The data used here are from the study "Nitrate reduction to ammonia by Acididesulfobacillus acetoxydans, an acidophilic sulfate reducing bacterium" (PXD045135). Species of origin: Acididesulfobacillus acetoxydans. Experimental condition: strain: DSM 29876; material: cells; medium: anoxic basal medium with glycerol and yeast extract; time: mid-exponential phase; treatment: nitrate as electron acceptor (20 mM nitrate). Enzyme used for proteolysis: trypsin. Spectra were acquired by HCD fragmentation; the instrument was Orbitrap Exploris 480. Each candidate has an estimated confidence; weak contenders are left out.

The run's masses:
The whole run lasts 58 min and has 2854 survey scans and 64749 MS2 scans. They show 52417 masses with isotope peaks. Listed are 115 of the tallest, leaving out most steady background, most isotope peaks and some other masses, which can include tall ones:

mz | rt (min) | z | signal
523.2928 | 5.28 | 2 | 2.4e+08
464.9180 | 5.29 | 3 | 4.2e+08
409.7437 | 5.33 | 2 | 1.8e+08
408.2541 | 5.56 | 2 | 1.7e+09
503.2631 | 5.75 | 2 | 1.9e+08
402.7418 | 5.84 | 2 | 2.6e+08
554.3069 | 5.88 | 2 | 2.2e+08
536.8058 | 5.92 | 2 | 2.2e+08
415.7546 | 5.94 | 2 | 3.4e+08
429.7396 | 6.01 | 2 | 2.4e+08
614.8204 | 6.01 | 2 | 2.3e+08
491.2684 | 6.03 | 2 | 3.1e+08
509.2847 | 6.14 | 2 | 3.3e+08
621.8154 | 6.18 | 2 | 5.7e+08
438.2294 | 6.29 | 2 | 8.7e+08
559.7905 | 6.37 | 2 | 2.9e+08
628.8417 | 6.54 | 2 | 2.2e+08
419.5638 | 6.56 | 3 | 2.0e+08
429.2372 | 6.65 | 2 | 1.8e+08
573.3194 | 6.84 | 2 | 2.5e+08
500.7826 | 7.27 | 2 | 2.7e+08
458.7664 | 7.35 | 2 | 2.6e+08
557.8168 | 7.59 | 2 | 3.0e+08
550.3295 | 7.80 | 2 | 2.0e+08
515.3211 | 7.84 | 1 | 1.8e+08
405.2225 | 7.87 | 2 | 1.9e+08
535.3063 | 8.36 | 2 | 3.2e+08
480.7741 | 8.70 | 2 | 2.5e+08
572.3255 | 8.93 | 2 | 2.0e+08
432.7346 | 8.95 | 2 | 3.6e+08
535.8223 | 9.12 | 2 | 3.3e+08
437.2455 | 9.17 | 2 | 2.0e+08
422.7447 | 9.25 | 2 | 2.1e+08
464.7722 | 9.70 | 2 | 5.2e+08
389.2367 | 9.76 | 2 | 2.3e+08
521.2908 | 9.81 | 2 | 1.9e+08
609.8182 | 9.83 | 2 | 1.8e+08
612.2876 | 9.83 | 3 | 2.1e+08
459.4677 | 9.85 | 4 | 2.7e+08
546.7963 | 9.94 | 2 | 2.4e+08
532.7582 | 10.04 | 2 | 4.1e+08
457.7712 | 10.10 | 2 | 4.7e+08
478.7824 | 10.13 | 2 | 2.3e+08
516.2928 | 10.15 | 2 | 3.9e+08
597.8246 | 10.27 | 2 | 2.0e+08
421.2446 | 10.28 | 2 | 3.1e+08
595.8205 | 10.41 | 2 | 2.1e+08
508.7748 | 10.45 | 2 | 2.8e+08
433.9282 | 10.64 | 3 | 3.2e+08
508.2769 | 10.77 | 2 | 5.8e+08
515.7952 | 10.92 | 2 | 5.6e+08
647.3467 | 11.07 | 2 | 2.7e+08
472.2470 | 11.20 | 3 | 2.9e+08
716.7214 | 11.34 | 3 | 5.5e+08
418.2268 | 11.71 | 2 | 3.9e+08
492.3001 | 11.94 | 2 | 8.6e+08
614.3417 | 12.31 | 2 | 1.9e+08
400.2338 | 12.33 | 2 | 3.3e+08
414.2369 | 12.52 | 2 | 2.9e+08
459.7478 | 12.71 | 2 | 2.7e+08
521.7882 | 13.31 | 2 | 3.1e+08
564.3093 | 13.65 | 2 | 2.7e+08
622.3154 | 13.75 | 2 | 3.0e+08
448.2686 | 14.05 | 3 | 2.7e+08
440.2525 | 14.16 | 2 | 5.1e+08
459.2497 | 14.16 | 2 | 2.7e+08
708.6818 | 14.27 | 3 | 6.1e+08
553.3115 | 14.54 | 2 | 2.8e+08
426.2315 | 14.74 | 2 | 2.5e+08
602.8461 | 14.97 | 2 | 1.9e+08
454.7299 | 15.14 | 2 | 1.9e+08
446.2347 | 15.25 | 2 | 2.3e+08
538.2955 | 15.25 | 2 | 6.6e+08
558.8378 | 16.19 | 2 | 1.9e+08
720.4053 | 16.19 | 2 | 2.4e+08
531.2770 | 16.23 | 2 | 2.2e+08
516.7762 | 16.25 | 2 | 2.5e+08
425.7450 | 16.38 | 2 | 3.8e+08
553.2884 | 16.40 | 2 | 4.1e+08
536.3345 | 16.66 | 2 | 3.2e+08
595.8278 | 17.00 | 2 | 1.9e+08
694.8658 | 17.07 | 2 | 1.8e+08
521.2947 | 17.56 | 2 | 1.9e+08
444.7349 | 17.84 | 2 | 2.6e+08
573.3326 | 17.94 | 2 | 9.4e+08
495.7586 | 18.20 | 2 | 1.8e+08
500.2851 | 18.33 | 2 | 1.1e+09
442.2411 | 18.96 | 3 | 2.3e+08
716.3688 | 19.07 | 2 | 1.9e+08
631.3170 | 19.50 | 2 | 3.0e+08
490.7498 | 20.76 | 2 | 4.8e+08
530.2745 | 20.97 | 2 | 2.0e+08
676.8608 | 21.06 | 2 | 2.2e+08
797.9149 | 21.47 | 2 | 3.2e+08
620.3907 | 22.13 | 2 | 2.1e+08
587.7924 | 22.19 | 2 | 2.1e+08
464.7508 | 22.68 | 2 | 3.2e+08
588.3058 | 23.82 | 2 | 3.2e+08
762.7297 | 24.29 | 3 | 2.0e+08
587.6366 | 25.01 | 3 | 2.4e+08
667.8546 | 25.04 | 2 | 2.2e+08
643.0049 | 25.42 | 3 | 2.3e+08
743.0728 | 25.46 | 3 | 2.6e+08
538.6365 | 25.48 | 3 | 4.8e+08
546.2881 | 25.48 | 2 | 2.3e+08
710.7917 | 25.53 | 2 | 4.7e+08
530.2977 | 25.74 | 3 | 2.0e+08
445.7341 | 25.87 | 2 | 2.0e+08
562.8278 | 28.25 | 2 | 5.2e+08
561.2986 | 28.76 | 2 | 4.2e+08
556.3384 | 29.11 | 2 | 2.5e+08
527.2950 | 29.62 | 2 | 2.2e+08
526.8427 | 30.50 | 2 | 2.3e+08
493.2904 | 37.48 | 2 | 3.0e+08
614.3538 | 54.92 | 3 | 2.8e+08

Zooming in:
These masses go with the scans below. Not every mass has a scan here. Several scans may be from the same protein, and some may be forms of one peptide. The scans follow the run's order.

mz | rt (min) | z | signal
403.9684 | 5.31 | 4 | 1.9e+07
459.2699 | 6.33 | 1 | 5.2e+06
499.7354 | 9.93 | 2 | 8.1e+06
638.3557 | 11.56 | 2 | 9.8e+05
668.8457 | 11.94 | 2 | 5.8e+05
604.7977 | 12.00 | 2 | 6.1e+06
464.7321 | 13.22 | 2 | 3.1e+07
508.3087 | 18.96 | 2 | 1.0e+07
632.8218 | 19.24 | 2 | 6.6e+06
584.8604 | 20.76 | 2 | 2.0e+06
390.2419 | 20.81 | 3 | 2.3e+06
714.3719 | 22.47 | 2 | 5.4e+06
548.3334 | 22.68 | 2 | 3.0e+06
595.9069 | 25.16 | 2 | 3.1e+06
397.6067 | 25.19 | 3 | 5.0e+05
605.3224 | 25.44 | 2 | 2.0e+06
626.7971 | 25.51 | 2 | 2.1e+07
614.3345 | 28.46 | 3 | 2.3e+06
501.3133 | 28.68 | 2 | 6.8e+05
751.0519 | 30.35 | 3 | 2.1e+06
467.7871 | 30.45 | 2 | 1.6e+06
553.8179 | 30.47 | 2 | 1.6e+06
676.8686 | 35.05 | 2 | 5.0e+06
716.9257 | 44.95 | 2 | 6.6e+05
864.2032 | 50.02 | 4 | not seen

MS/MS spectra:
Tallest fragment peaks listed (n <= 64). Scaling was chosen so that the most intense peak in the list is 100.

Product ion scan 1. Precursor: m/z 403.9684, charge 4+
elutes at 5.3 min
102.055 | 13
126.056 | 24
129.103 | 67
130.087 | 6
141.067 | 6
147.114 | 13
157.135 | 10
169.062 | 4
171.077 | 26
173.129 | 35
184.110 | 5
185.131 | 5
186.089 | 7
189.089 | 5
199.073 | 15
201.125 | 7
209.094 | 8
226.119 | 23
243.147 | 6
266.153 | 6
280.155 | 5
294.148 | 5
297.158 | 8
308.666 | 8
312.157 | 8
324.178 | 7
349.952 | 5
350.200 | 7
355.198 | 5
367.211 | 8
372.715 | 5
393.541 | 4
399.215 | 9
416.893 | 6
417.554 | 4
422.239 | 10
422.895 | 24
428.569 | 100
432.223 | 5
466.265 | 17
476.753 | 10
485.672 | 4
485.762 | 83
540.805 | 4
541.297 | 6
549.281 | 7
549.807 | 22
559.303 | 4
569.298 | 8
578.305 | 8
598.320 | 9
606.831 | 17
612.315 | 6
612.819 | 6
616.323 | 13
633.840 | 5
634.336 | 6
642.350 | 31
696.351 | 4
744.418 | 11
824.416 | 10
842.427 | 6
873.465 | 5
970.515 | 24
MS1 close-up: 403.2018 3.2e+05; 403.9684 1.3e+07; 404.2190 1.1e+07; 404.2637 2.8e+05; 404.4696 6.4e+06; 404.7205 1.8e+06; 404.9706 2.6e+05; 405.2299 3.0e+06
Best match: ESLANKPEKGHFQK 99%
Peaks accounted for: 428.569: y11+++, 485.762: y8++, 129.103: y1-H2O, 173.129: internal-SL-CO, 642.350: y11++, 970.515: y8, 549.807: y9++, 606.831: y10++, 466.265: y12+++, 199.073: b2-H2O, 147.114: y1, 616.323: y5, 102.055: a1, 744.418: y6, 476.753: y8-H2O++, 422.239: y3, 157.135: internal-LA-CO, 598.320: y10-NH3++, 312.157: b3-H2O, 308.666: y5++, 186.089: internal-AN, 201.125: internal-SL, 324.178: y8+++, 350.200: y12++++ 13C, 549.281: internal-PEKGH, 541.297: y9-NH3++, 130.087: y1-NH3, 243.147: internal-NK, 189.089: a2, 873.465: y7, 633.840: y11-NH3++, 280.155: y4++, 185.131: internal-LA, 372.715: y6++, 355.198: internal-KPE, 349.952: y12++++, 559.303: y4, 540.805: y9-H2O++, 696.351: internal-PEKGHF

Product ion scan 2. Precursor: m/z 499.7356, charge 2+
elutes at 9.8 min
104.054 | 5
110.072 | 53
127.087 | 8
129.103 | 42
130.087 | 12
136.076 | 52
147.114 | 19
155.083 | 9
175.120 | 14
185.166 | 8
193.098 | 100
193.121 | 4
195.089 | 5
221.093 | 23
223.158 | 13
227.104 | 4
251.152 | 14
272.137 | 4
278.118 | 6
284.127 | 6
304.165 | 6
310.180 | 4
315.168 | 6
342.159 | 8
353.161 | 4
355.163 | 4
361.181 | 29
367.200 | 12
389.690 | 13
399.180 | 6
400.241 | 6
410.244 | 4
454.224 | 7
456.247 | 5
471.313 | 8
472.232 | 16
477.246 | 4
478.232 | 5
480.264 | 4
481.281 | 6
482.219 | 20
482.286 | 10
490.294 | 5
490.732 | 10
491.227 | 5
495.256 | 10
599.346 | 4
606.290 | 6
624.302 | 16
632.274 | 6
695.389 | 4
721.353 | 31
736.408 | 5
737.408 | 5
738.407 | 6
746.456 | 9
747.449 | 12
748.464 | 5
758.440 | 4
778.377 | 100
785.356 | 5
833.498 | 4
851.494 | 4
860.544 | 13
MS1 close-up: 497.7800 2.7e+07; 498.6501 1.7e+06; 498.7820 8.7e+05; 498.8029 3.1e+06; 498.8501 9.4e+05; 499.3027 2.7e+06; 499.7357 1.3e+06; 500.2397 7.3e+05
Best match: GYGPEQGYK 99%
Peaks accounted for: 778.377: y7, 193.098: a2, 136.076: imm(Y), 129.103: y1-H2O, 721.353: y6, 361.181: y6++, 221.093: b2, 147.114: y1, 624.302: y5, 389.690: y7++, 130.087: y1-NH3, 367.200: y3, 495.256: y4, 490.732: precursor-H2O++, 155.083: internal-GP, 127.087: internal-GP-CO, 278.118: b3, 284.127: internal-GPE, 606.290: y5-H2O, 632.274: b6, 491.227: precursor-NH3++, 478.232: y4-NH3, 310.180: y2, 355.163: internal-PEQ, 227.104: internal-PE, 477.246: y4-H2O

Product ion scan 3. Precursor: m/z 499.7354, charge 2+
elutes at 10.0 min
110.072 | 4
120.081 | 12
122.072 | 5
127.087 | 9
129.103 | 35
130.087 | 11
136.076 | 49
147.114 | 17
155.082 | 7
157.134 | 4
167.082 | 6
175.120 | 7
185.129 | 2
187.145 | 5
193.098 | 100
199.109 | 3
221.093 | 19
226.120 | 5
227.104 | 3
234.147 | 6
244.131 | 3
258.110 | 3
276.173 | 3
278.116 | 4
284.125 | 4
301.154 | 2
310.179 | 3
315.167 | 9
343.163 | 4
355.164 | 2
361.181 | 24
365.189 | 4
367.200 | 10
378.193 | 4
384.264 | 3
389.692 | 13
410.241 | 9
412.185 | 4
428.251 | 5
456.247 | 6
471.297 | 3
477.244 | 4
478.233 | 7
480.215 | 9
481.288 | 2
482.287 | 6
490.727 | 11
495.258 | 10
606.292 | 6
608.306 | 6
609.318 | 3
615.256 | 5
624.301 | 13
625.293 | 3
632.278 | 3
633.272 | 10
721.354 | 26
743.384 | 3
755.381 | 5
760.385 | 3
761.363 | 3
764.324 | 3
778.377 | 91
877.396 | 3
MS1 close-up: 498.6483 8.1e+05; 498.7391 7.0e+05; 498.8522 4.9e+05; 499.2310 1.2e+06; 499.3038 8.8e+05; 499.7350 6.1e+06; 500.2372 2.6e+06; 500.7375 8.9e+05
Same precursor as scan 2 and at about the same time. Recurring here: that scan's y2, y3, y4, y5, y6, y6++, y7 and y7++.
Best match: GYGPEQGYK 99%
Peaks accounted for: 193.098: a2, 778.377: y7, 136.076: imm(Y), 129.103: y1-H2O, 721.354: y6, 361.181: y6++, 221.093: b2, 147.114: y1, 624.301: y5, 389.692: y7++, 490.727: precursor-H2O++, 130.087: y1-NH3, 495.258: y4, 367.200: y3, 127.087: internal-GP-CO, 478.233: y4-NH3, 155.082: internal-GP, 606.292: y5-H2O, 278.116: b3, 284.125: internal-GPE, 412.185: internal-GPEQ, 310.179: y2, 227.104: internal-PE, 258.110: internal-EQ, 199.109: internal-PE-CO, 355.164: internal-PEQ

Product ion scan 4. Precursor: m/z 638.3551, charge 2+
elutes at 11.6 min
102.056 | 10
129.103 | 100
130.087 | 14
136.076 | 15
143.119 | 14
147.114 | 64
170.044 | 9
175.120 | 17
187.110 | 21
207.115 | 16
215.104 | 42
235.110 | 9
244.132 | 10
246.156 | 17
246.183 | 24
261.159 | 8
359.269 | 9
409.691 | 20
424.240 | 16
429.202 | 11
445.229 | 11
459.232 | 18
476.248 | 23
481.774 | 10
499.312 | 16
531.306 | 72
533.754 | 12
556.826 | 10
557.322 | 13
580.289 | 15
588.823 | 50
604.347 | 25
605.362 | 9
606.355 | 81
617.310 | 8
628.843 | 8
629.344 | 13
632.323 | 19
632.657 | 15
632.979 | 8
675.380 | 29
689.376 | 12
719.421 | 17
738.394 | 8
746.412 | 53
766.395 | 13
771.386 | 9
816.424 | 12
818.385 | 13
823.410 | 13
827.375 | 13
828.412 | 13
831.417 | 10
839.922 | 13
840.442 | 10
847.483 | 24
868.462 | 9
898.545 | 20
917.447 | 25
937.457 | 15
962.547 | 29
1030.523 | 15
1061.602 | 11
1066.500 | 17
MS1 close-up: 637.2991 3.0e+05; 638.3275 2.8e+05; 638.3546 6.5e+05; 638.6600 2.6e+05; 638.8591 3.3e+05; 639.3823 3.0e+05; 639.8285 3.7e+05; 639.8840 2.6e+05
Best match: VDVDKNM[Oxidation]VLVK 99%
Peaks accounted for: 129.103: y1-H2O, 606.355: precursor-CH4SO++, 531.306: y9++, 147.114: y1, 588.823: y10++, 215.104: b2, 962.547: y8, 917.447: b8, 246.183: y2, 187.110: a2, 898.545: y8-CH4SO, 409.691: b7++, 459.232: b8++, 719.421: y6, 499.312: y9-CH4SO++, 1030.523: b9, 130.087: y1-NH3, 818.385: b7, 629.344: precursor-H2O++, 1061.602: y9, 429.202: b4, 556.826: y10-CH4SO++, 481.774: y8++, 359.269: y3, 605.362: y5

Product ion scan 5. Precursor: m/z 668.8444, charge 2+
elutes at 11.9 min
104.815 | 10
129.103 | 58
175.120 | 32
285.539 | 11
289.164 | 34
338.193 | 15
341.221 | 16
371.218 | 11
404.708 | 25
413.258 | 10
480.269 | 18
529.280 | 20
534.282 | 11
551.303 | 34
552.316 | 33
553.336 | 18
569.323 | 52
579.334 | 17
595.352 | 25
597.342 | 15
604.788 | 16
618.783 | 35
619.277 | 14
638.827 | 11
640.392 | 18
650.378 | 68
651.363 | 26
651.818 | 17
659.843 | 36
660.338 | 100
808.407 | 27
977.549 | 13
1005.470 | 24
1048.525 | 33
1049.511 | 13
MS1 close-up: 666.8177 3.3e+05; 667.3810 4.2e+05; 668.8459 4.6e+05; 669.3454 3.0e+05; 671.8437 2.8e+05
Best match: KWVDYARENR 90%
Peaks accounted for: 660.338: precursor-NH3++, 659.843: precursor-H2O++, 289.164: y2, 1048.525: b8, 175.120: y1, 808.407: y6, 404.708: y6++, 1005.470: y8-NH3, 529.280: b4, 604.788: y9++

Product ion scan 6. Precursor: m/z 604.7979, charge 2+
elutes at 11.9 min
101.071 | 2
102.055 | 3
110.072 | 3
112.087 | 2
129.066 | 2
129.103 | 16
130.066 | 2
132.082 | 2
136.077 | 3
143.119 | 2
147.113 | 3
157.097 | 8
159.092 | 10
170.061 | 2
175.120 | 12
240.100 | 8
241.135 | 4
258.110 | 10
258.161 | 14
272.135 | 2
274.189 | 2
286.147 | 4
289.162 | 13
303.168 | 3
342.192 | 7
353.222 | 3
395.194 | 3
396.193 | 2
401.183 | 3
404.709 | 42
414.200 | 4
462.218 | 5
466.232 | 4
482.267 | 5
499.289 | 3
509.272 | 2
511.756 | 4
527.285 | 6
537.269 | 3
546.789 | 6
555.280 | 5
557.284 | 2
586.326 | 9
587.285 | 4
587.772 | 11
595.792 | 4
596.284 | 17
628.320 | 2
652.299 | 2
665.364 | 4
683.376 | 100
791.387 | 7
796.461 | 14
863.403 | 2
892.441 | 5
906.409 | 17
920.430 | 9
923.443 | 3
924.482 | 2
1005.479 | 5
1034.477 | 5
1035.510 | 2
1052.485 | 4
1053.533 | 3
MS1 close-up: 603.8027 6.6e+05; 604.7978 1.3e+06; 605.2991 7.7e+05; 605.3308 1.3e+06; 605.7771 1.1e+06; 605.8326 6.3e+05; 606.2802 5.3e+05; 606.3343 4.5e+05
Compared with scan 5, the neutral mass is about 128.09 Da lighter. Shared peaks include that scan's y1, y2 and y6++. Shifted by that mass: that scan's b4 to 401.183 (b3 here), b8 to 920.430 (b7 here).
Best match: WVDYARENR 99%
Peaks accounted for: 404.709: y6++, 596.284: precursor-NH3++, 906.409: y7-NH3, 258.161: a2, 289.162: y2, 175.120: y1, 159.092: imm(W), 920.430: b7, 791.387: b6, 1034.477: b8, 462.218: y7++, 1005.479: y8-NH3, 892.441: a7, 511.756: y8++, 595.792: precursor-H2O++, 923.443: y7, 102.055: imm(E), 136.077: imm(Y), 401.183: b3, 628.320: y5-NH3, 112.087: imm(R-NH3), 272.135: y2-NH3, 396.193: b6++, 557.284: y4-NH3
Apparently also in the isolation window: GVEQLPPAEAAK/2 at m/z 605.33, with 147.113: y1, 157.097: b2, 414.200: b4, 527.285: b5, 586.326: y6, 683.376: y7, 796.461: y8

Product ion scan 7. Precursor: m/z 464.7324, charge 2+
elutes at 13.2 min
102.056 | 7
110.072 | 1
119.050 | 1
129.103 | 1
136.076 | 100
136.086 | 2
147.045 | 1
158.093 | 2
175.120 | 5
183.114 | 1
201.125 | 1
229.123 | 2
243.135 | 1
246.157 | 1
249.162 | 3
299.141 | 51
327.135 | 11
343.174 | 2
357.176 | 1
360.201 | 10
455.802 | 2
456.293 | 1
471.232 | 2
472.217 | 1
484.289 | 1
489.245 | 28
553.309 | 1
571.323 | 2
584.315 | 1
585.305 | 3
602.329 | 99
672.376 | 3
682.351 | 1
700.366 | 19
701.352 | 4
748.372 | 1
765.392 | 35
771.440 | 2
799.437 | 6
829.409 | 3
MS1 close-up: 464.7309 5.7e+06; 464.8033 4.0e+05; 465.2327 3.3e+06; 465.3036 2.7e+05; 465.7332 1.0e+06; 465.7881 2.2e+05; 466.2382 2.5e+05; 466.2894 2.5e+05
Best match: YYLENAR 99%
Peaks accounted for: 136.076: imm(Y), 602.329: y5, 299.141: a2, 765.392: y6, 489.245: y4, 327.135: b2, 360.201: y3, 102.056: imm(E), 175.120: y1, 585.305: y5-NH3, 343.174: y3-NH3, 158.093: y1-NH3, 471.232: y4-H2O, 243.135: internal-LE, 584.315: y5-H2O, 472.217: y4-NH3, 246.157: y2, 357.176: internal-LEN, 748.372: y6-NH3

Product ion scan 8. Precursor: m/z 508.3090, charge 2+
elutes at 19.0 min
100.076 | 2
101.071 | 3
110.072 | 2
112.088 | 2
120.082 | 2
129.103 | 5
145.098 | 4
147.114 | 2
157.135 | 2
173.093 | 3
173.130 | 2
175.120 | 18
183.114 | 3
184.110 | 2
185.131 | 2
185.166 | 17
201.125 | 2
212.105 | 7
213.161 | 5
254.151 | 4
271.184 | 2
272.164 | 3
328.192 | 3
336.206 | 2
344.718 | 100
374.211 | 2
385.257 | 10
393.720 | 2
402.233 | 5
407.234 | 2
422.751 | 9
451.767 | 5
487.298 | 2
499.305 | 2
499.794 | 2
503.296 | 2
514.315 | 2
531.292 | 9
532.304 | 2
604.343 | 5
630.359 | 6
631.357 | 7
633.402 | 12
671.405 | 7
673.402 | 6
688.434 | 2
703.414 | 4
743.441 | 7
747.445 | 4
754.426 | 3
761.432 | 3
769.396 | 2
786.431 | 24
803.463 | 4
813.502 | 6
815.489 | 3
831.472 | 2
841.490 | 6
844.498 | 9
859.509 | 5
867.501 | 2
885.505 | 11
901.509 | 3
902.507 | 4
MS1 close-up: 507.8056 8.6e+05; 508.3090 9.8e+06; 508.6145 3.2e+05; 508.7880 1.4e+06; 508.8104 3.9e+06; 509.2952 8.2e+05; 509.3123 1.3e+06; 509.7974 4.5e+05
Best match: IVDFRPLR 99%
Peaks accounted for: 344.718: y5++, 786.431: y6-NH3, 175.120: y1, 185.166: a2, 885.505: y7-NH3, 385.257: y3, 631.357: b5, 671.405: y5-NH3, 841.490: b7, 813.502: a7, 213.161: b2, 451.767: y7++, 402.233: y6++, 803.463: y6, 328.192: b3, 112.088: imm(R-NH3), 120.082: imm(F), 499.794: precursor-NH3++, 688.434: y5, 336.206: y5-NH3++, 499.305: precursor-H2O++, 271.184: y4++, 393.720: y6-NH3++, 514.315: internal-FRPL

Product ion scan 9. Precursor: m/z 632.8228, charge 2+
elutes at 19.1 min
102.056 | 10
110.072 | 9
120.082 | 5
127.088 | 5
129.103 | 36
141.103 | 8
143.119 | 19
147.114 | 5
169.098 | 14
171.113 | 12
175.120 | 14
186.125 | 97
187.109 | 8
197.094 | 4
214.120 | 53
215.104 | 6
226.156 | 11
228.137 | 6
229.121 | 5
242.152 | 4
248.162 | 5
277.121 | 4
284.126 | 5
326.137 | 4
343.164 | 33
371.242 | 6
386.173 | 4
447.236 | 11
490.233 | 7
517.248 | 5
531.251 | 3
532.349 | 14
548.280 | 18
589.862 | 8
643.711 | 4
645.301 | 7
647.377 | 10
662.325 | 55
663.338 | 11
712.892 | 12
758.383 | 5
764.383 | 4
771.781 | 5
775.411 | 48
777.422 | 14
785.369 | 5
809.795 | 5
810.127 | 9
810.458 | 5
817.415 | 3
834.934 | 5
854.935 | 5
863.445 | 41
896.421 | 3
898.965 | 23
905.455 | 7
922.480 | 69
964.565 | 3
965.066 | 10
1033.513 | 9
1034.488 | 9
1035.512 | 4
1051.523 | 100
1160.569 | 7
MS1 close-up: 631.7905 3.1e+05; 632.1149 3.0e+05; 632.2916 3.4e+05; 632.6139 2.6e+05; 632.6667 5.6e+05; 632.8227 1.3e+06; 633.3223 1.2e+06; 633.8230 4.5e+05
Best match: NVEFLNTSNAR 99%
Peaks accounted for: 1051.523: y9, 186.125: a2, 922.480: y8, 662.325: y6, 214.120: b2, 775.411: y7, 343.164: b3, 548.280: y5, 175.120: y1, 447.236: y4, 102.056: imm(E), 1034.488: y9-NH3, 1033.513: y9-H2O, 905.455: y8-NH3, 490.233: b4, 645.301: y6-NH3, 228.137: internal-LN, 229.121: internal-VE, 120.082: imm(F), 758.383: y7-NH3, 197.094: b2-NH3, 277.121: internal-EF, 326.137: b3-NH3, 531.251: y5-NH3

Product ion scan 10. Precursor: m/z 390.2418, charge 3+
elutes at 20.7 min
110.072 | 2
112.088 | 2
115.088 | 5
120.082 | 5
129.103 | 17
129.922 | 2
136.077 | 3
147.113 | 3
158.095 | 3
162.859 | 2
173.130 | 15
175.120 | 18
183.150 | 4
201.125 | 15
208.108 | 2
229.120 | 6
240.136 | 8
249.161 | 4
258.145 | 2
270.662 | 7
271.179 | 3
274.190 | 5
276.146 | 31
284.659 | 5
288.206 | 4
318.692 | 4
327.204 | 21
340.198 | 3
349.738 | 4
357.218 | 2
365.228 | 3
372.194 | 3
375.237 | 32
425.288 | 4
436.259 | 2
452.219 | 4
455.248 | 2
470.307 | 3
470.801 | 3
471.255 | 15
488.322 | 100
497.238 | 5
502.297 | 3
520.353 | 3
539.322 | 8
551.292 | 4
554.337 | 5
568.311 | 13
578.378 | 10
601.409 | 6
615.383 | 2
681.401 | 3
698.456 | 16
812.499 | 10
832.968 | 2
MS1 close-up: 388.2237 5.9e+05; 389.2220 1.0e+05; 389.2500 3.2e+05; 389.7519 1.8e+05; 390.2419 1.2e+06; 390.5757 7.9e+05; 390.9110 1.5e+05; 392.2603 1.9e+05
Best match: VEKNPLLSLR 99%
Peaks accounted for: 488.322: y4, 375.237: y3, 276.146: b5-NH3++, 175.120: y1, 698.456: y6, 471.255: b4, 201.125: a2, 568.311: b5, 812.499: y7, 240.136: internal-EK-H2O, 229.120: b2, 601.409: y5, 284.659: b5++, 551.292: b5-NH3, 288.206: y2, 349.738: y6++, 271.179: y2-NH3, 681.401: b6, 470.801: y8++, 340.198: internal-KNP, 470.307: y4-H2O, 158.095: y1-NH3, 357.218: b3, 258.145: internal-EK, 112.088: imm(R-NH3)

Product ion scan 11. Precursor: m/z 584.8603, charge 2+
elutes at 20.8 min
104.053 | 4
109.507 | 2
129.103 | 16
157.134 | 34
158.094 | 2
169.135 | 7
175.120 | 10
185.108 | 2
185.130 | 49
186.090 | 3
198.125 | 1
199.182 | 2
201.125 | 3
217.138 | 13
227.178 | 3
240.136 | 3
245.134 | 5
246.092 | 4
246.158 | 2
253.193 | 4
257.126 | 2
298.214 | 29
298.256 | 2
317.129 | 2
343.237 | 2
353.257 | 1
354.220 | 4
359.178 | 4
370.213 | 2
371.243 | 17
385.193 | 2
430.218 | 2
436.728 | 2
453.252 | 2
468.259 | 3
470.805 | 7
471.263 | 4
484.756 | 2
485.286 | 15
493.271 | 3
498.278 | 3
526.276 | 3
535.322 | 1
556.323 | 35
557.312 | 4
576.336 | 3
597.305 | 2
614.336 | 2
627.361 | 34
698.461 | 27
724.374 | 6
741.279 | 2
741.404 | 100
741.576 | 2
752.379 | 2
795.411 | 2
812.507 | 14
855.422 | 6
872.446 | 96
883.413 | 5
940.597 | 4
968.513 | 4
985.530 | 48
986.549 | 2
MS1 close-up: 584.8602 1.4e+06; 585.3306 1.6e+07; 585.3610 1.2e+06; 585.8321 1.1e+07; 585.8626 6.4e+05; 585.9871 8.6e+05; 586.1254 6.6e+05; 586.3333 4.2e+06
The same neutral mass as scan 10, at another charge and at about the same time. Recurring here: that scan's b4, y1, y6, y7 and y8++.
Best match: VEKNPLLSLR 90%
Peaks accounted for: 698.461: y6, 812.507: y7, 175.120: y1, 470.805: y8++, 471.263: b4, 940.597: y8, 201.125: a2, 576.336: precursor-NH3++, 158.094: y1-NH3, 453.252: b4-H2O, 535.322: y9++
Apparently also in the isolation window: ALLMNAANPVR/2 at m/z 585.33, with 185.130: b2, 298.214: b3, 371.243: y3, 485.286: y4, 556.323: y5, 614.336: b6, 627.361: y6, 741.404: y7, 872.446: y8, 985.530: y9

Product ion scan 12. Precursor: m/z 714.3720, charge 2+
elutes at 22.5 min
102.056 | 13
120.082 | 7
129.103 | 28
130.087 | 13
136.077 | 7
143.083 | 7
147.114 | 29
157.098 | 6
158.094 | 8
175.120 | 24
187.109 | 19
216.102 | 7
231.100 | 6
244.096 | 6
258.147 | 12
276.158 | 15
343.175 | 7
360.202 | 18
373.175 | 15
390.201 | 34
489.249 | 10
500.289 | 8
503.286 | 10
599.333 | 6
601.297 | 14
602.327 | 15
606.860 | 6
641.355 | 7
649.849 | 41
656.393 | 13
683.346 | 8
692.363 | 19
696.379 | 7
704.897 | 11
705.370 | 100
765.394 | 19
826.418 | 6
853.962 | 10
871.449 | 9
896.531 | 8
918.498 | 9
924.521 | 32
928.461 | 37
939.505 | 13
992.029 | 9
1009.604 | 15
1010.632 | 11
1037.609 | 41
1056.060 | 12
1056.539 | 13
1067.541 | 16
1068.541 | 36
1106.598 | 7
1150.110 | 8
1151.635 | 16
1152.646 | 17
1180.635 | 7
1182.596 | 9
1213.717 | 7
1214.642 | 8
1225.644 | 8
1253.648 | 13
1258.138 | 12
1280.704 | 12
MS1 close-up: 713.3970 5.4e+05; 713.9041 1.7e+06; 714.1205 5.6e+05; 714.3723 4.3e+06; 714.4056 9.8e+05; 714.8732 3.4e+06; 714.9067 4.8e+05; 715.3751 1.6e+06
Against scan 7, the neutral mass is about 499.28 Da heavier. Recurring here: scan 7's y1, y3, y4, y5 and y6. Shifted by that mass: that scan's b2 to 826.418 (b6 here).
Best match: ETIRYYLENAR 99%
Peaks accounted for: 705.370: precursor-H2O++, 649.849: y10++, 928.461: y7, 1068.541: b8, 175.120: y1, 765.394: y6, 360.202: y3, 1067.541: y8-NH3, 602.327: y5, 1253.648: b10, 939.505: b7, 102.056: a1, 1280.704: y10-H2O, 489.249: y4, 1182.596: b9, 500.289: b4, 158.094: y1-NH3, 216.102: internal-EN-CO, 1180.635: y9-NH3, 136.077: imm(Y), 343.175: y3-NH3, 231.100: b2, 244.096: internal-EN, 826.418: b6, 599.333: y9++
Apparently also in the isolation window: DVTERLPLINEK/2 at m/z 713.90, with 147.114: y1, 276.158: y2, 390.201: y3, 503.286: y4, 601.297: b5, 924.521: b8, 1037.609: b9

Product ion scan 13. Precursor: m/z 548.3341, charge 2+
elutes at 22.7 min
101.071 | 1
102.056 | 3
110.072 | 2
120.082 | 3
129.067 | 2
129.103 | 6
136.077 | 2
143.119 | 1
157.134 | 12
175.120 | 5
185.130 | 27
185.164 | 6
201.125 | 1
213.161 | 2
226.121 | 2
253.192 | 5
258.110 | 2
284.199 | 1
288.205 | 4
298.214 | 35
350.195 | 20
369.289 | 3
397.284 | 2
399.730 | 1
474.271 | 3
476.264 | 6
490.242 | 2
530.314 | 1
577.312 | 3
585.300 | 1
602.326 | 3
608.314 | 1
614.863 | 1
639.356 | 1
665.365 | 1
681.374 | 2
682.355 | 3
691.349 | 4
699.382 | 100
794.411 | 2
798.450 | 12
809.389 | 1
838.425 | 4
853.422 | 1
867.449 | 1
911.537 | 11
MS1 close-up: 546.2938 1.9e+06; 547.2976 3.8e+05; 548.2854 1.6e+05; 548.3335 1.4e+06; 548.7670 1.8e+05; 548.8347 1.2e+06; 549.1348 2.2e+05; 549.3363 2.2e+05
Best match: ALLVPQGELR 99%
Peaks accounted for: 699.382: y6, 298.214: b3, 185.130: b2, 350.195: y6++, 157.134: a2, 798.450: y7, 911.537: y8, 175.120: y1, 288.205: y2, 602.326: y5, 682.355: y6-NH3, 369.289: a4, 474.271: y4, 102.056: imm(E), 397.284: b4, 213.161: internal-LV, 226.121: internal-PQ, 681.374: y6-H2O, 399.730: y7++, 101.071: imm(Q), 585.300: y5-NH3
Apparently also in the isolation window: AGEFNTPFGR/2 at m/z 548.27, with 129.067: b2, 258.110: b3, 476.264: y4, 577.312: y5, 838.425: y7

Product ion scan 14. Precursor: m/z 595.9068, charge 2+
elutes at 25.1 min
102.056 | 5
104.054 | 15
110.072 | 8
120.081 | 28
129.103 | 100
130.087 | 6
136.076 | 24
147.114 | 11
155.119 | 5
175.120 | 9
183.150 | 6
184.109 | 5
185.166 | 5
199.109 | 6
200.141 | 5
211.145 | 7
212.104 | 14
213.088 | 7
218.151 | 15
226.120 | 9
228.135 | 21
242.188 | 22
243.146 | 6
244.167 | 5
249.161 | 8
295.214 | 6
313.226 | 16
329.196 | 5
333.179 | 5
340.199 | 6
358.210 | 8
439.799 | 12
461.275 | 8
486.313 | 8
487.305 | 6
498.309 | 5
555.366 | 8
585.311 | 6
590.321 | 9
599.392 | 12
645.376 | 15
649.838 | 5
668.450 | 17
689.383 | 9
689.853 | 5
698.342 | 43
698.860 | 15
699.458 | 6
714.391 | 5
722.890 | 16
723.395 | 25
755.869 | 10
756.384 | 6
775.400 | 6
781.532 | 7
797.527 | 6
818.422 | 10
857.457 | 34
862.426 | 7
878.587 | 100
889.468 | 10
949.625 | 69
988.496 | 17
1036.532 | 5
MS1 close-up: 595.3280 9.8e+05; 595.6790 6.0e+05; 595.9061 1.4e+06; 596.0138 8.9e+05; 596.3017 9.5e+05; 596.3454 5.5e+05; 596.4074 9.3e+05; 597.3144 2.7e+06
Best match: LKAPIILIGPR 99%
Peaks accounted for: 878.587: y8, 949.625: y9, 242.188: b2, 668.450: y6, 313.226: b3, 439.799: y8++, 175.120: y1, 555.366: y5, 781.532: y7, 295.214: b3-H2O, 329.196: y3

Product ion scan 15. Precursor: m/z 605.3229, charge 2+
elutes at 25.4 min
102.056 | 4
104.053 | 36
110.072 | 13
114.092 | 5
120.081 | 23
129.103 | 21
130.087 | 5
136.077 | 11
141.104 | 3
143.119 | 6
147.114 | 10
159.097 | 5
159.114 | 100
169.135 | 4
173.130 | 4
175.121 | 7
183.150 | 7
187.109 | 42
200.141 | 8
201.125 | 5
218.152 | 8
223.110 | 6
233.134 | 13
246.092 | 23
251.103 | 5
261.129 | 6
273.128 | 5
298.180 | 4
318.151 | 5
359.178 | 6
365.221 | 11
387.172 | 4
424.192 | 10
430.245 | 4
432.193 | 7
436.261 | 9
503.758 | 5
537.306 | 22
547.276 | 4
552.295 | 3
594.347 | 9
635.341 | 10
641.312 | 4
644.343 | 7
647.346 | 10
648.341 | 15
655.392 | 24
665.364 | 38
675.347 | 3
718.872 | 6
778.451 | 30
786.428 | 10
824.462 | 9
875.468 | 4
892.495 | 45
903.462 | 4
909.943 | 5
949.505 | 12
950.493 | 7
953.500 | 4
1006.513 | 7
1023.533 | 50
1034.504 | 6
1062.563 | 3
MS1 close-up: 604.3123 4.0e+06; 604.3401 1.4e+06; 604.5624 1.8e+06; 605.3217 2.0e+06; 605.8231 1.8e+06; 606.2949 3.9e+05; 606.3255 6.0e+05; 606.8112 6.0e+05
Best match: SVMNIQTAFAK 99%
Peaks accounted for: 159.114: a2, 1023.533: y9, 892.495: y8, 187.109: b2, 665.364: y6, 104.053: imm(M), 778.451: y7, 120.081: imm(F), 246.092: internal-MN, 537.306: y5, 129.103: y1-H2O, 648.341: y6-NH3, 365.221: y3, 147.114: y1, 436.261: y4, 218.152: y2, 200.141: y2-H2O, 432.193: b4, 1006.513: y9-NH3, 359.178: internal-MNI, 318.151: b3, 130.087: y1-NH3, 503.758: y9-NH3++, 201.125: y2-NH3, 875.468: y8-NH3

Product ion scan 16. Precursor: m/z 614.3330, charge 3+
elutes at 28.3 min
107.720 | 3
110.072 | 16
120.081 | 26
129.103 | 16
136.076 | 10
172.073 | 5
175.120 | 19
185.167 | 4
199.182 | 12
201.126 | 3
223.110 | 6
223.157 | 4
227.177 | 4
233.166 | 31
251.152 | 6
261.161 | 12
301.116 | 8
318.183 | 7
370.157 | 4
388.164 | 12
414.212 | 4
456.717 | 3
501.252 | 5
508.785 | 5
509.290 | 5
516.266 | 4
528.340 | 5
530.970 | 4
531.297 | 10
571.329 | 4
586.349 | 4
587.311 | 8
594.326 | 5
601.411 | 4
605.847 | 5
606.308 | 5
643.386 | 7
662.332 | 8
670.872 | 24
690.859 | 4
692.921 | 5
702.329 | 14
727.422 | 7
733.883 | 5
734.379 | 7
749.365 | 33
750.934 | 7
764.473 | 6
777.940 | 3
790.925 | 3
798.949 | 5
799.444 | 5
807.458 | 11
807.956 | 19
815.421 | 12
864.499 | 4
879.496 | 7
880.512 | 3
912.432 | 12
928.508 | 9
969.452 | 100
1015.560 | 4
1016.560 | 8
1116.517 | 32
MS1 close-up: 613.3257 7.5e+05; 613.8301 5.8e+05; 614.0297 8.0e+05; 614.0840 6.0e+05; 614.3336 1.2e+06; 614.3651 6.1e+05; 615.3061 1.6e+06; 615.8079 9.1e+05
Best match: SYHLPAGVHDYLVTLR 90%
Peaks accounted for: 670.872: y12++, 175.120: y1, 110.072: imm(H), 388.164: b3, 136.076: imm(Y), 1016.560: y8, 727.422: y13++, 879.496: y7, 764.473: y6, 223.110: a2, 509.290: y8++ 13C, 508.785: y8++, 501.252: b4, 530.970: y14+++, 601.411: y5, 370.157: b3-H2O
Apparently also in the isolation window: IFGYSMNIER/2 at m/z 615.31, with 261.161: b2, 318.183: b3, 531.297: y4, 662.332: y5, 749.365: y6, 912.432: y7, 969.452: y8, 1116.517: y9

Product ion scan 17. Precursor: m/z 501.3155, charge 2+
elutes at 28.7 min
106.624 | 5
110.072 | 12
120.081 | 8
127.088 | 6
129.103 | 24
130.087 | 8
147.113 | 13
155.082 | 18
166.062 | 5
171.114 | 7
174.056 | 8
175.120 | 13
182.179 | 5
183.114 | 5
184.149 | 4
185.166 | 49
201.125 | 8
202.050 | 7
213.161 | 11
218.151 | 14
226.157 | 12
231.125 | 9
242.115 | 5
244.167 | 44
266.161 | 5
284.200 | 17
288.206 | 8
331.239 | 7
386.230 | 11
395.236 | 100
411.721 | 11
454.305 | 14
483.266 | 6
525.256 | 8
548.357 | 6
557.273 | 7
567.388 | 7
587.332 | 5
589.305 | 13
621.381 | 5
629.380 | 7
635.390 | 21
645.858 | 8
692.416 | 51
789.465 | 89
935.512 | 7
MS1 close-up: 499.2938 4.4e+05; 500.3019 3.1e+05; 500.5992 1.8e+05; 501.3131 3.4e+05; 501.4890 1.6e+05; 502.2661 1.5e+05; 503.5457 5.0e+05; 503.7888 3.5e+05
Best match: LVPGSFILR 99%
Peaks accounted for: 395.236: y7++, 789.465: y7, 692.416: y6, 185.166: a2, 635.390: y5, 155.082: internal-PG, 175.120: y1, 213.161: b2, 386.230: y7-H2O++, 120.081: imm(F), 288.206: y2, 548.357: y4, 127.088: internal-PG-CO, 242.115: internal-PGS

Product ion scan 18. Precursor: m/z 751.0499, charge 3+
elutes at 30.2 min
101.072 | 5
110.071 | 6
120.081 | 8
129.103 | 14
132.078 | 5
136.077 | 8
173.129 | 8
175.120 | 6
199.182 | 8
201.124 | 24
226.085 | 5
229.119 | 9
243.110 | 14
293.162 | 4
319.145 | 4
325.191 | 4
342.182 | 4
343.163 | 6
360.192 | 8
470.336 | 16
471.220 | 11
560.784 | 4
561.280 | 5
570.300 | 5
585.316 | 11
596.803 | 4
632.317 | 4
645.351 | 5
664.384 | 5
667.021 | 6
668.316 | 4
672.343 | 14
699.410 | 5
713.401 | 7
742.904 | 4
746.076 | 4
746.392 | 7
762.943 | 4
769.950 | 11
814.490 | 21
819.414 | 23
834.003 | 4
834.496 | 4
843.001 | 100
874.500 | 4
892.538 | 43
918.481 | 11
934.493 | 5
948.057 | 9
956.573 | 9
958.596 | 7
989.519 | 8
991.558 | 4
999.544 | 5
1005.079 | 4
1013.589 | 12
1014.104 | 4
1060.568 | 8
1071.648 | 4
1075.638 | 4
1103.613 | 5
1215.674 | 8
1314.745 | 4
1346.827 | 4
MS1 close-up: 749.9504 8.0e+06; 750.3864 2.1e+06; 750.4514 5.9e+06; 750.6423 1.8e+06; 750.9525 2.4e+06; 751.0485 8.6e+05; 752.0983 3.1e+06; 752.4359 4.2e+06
Best match: FNGVSYPVQAGAAAVFSPQGQR 90%
Peaks accounted for: 819.414: y7, 672.343: y6, 918.481: y8, 585.316: y5, 120.081: imm(F), 989.519: y9, 136.077: imm(Y), 1060.568: y10, 175.120: y1, 101.072: imm(Q), 319.145: b3, 293.162: y5++, 668.316: b6

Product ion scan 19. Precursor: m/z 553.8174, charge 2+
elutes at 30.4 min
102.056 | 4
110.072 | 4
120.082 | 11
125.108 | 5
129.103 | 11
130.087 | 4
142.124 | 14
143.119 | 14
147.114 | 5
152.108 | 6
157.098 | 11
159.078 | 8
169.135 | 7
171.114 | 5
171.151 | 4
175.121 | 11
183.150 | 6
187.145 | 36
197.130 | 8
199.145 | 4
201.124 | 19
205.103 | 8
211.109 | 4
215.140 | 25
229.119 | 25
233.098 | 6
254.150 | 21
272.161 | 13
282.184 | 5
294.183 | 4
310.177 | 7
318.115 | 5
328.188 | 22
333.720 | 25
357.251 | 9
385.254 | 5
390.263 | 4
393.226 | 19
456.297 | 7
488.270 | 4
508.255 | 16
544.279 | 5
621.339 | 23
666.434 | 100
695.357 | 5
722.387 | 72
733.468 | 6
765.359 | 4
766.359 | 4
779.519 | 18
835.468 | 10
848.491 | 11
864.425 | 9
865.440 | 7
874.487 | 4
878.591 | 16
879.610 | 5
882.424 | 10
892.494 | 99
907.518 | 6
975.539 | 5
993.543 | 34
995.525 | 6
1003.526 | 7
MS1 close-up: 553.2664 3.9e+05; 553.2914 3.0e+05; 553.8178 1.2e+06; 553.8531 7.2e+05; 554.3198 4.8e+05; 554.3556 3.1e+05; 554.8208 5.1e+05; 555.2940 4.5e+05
Best match: LTGLTLDFAR 99%
Peaks accounted for: 892.494: y8, 722.387: y6, 187.145: a2, 993.543: y9, 215.140: b2, 621.339: y5, 254.150: b3-H2O, 393.226: y3, 508.255: y4, 143.119: internal-GL-CO, 272.161: b3, 175.121: y1, 120.082: imm(F), 835.468: y7, 159.078: internal-TG, 197.130: b2-H2O, 171.114: internal-GL, 975.539: y9-H2O, 874.487: y8-H2O, 488.270: y9-H2O++
Apparently also in the isolation window: EVVLPLAPLR/2 at m/z 553.85, with 229.119: b2, 328.188: b3, 456.297: y4, 666.434: y6, 779.519: y7, 878.591: y8

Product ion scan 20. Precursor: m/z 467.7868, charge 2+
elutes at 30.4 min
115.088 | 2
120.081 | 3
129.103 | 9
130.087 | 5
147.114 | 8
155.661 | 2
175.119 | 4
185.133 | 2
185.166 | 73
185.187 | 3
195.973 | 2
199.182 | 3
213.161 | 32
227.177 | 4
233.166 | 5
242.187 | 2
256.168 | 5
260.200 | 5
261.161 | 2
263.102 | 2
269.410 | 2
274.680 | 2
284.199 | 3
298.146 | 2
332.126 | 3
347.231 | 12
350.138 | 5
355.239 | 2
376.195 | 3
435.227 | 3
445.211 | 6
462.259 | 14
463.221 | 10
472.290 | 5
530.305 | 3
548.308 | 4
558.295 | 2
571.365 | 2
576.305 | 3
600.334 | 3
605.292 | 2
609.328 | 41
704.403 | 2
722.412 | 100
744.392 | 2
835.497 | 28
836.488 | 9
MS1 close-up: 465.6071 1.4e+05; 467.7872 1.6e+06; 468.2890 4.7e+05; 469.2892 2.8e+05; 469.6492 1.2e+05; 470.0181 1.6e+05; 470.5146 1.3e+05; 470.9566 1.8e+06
Best match: VLLFDSLK 99%
Peaks accounted for: 722.412: y6, 185.166: a2, 609.328: y5, 213.161: b2, 835.497: y7, 462.259: y4, 347.231: y3, 463.221: internal-LFDS, 129.103: y1-H2O, 147.114: y1, 350.138: internal-FDS, 260.200: y2, 233.166: internal-LF-CO, 130.087: y1-NH3, 227.177: internal-LL, 120.081: imm(F), 332.126: internal-FDS-H2O, 199.182: internal-LL-CO, 704.403: y6-H2O, 263.102: internal-FD, 261.161: internal-LF, 242.187: y2-H2O

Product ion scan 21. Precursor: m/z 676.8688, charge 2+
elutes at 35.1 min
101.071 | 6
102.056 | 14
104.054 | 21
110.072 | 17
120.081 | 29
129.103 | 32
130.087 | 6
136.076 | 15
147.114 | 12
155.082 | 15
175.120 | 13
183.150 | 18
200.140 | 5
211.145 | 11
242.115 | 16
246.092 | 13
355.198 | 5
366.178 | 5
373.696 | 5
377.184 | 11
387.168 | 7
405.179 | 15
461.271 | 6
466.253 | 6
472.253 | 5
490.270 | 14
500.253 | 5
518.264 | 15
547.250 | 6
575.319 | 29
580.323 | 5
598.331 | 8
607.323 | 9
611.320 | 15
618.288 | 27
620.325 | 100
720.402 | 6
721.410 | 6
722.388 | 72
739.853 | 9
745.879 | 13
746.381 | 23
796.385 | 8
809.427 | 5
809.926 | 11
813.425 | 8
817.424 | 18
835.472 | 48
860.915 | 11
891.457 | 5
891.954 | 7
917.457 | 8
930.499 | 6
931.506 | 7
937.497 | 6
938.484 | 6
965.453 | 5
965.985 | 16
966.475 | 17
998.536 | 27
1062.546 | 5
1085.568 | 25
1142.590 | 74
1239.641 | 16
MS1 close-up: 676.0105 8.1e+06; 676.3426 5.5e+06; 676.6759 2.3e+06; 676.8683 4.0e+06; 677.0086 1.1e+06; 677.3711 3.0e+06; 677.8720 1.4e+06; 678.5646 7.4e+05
Best match: LPGSYLFSEIAR 99%
Peaks accounted for: 620.325: y11++, 1142.590: y10, 722.388: y6, 835.472: y7, 120.081: imm(F), 575.319: y5, 998.536: y8, 1085.568: y9, 183.150: a2, 242.115: internal-PGS, 1239.641: y11, 155.082: internal-PG, 136.076: imm(Y), 611.320: y11-H2O++, 405.179: internal-PGSY, 518.264: b5, 102.056: imm(E), 490.270: a5, 175.120: y1, 211.145: b2, 500.253: b5-H2O, 355.198: b4
Apparently also in the isolation window: GALDHLISEFESQHSNIK/3 at m/z 675.68, with 147.114: y1, 461.271: y4, 598.331: y5, 607.323: b6, 813.425: y7

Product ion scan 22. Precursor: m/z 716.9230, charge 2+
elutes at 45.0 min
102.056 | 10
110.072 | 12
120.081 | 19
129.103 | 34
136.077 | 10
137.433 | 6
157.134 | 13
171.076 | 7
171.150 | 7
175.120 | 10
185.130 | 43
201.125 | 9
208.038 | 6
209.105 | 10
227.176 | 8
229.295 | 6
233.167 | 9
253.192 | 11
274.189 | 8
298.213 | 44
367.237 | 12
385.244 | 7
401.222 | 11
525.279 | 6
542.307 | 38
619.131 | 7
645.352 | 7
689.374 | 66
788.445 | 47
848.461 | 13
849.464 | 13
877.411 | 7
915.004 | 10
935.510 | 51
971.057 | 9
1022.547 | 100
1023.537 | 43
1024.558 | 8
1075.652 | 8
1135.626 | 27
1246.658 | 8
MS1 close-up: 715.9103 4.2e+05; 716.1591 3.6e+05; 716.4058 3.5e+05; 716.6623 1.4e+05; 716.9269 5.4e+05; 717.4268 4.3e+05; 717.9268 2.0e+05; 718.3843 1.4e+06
Best match: IALLSFVFPAQAR 99%
Peaks accounted for: 1022.547: y9, 689.374: y6, 935.510: y8, 788.445: y7, 298.213: b3, 185.130: b2, 542.307: y5, 1135.626: y10, 120.081: imm(F), 157.134: a2, 175.120: y1, 201.125: internal-LS, 227.176: internal-LL, 385.244: internal-ALLS, 525.279: y5-NH3

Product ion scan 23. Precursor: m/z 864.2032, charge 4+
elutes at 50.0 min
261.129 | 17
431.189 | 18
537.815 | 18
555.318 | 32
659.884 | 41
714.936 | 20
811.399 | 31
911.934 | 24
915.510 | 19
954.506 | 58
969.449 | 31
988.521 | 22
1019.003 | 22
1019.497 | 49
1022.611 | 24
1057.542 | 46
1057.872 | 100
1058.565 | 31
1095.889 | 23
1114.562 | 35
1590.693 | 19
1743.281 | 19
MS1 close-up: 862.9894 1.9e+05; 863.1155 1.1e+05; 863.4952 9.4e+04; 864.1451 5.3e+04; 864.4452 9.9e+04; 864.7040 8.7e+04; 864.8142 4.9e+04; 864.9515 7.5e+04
Best match: LGIGDVTRPLPQAVVDAMQEAVAEMGRPETFR 60%
Peaks accounted for: 1057.872: y29+++ 13C, 1019.497: y18++ 13C, 1057.542: y29+++, 659.884: b13++, 555.318: b6, 969.449: y17++, 811.399: y22+++, 1022.611: b10, 911.934: y16++, 1019.003: y18++

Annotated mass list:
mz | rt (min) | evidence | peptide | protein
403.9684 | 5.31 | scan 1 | ESLANKPEKGHFQK | rplC
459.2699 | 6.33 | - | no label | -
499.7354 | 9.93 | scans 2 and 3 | GYGPEQGYK | dapL
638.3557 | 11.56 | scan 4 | VDVDKNM[Oxidation]VLVK | rplC
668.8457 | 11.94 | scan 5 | KWVDYARENR | dapL
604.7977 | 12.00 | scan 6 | WVDYARENR | dapL
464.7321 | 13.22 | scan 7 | YYLENAR | dapL
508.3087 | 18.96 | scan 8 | IVDFRPLR | Prokaryotic membrane lipoprotein lipid attachment site profile (A0A8S0WXX1)
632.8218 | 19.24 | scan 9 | NVEFLNTSNAR | Prokaryotic membrane lipoprotein lipid attachment site profile (A0A8S0WXX1)
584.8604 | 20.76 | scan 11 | VEKNPLLSLR | Prokaryotic membrane lipoprotein lipid attachment site profile (A0A8S0WXX1)
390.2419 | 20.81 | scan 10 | VEKNPLLSLR | Prokaryotic membrane lipoprotein lipid attachment site profile (A0A8S0WXX1)
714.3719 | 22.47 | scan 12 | ETIRYYLENAR | dapL
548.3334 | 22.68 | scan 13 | ALLVPQGELR | L-rhamnose isomerase (A0A8S0WY63)
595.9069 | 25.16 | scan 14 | LKAPIILIGPR | Cell wall binding repeat 2 (A0A8S0XA93)
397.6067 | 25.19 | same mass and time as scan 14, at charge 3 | LKAPIILIGPR | Cell wall binding repeat 2 (A0A8S0XA93)
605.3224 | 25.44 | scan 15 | SVMNIQTAFAK | L-rhamnose isomerase (A0A8S0WY63)
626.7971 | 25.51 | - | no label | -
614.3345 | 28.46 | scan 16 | SYHLPAGVHDYLVTLR | Cell wall binding repeat 2 (A0A8S0XA93)
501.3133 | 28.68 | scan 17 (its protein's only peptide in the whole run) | LVPGSFILR | Pseudouridine synthase (A0A8S0X011) (rests on one peptide)
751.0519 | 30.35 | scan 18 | FNGVSYPVQAGAAAVFSPQGQR | dapL
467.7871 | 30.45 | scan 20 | VLLFDSLK | Integrator complex subunit 11 (A0A8S0XZ37)
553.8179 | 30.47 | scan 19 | LTGLTLDFAR | Integrator complex subunit 11 (A0A8S0XZ37)
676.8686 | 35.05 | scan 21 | LPGSYLFSEIAR | dapL
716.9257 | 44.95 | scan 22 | IALLSFVFPAQAR | Integrator complex subunit 11 (A0A8S0XZ37)
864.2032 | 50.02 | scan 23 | LGIGDVTRPLPQAVVDAMQEAVAEMGRPETFR (uncertain) | dapL, if the peptide is right

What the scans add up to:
- Scans 1 and 4: 2 peptides of Large ribosomal subunit protein uL3 (rplC, A0A8S0WWA4). These scans cover residues 58-71 and 181-191 of its 214 residues.
- Scans 2, 3, 5, 6, 7, 12, 18 and 21: 7 peptides of LL-diaminopimelate aminotransferase (dapL, A0A8S0WVK0). These scans cover residues 11-22, 71-79, 200-209, 291-312 and 316-326 of its 410 residues. Scan 23 may belong here too.
- Scans 8, 9, 10 and 11: 3 peptides of Prokaryotic membrane lipoprotein lipid attachment site profile (DEACI_1834, A0A8S0WXX1). These scans cover residues 80-100 and 133-140 of its 140 residues.
- Scans 13 and 15: 2 peptides of L-rhamnose isomerase (DEACI_1977, A0A8S0WY63). These scans cover residues 321-341 of its 403 residues.
- Scans 14 and 16: 2 peptides of Cell wall binding repeat 2 (DEACI_0222, A0A8S0XA93). These scans cover residues 80-90 and 295-310 of its 619 residues.
- Scans 19, 20 and 22: 3 peptides of Integrator complex subunit 11 (DEACI_2884, A0A8S0XZ37). These scans cover residues 90-97, 582-594 and 823-832 of its 833 residues.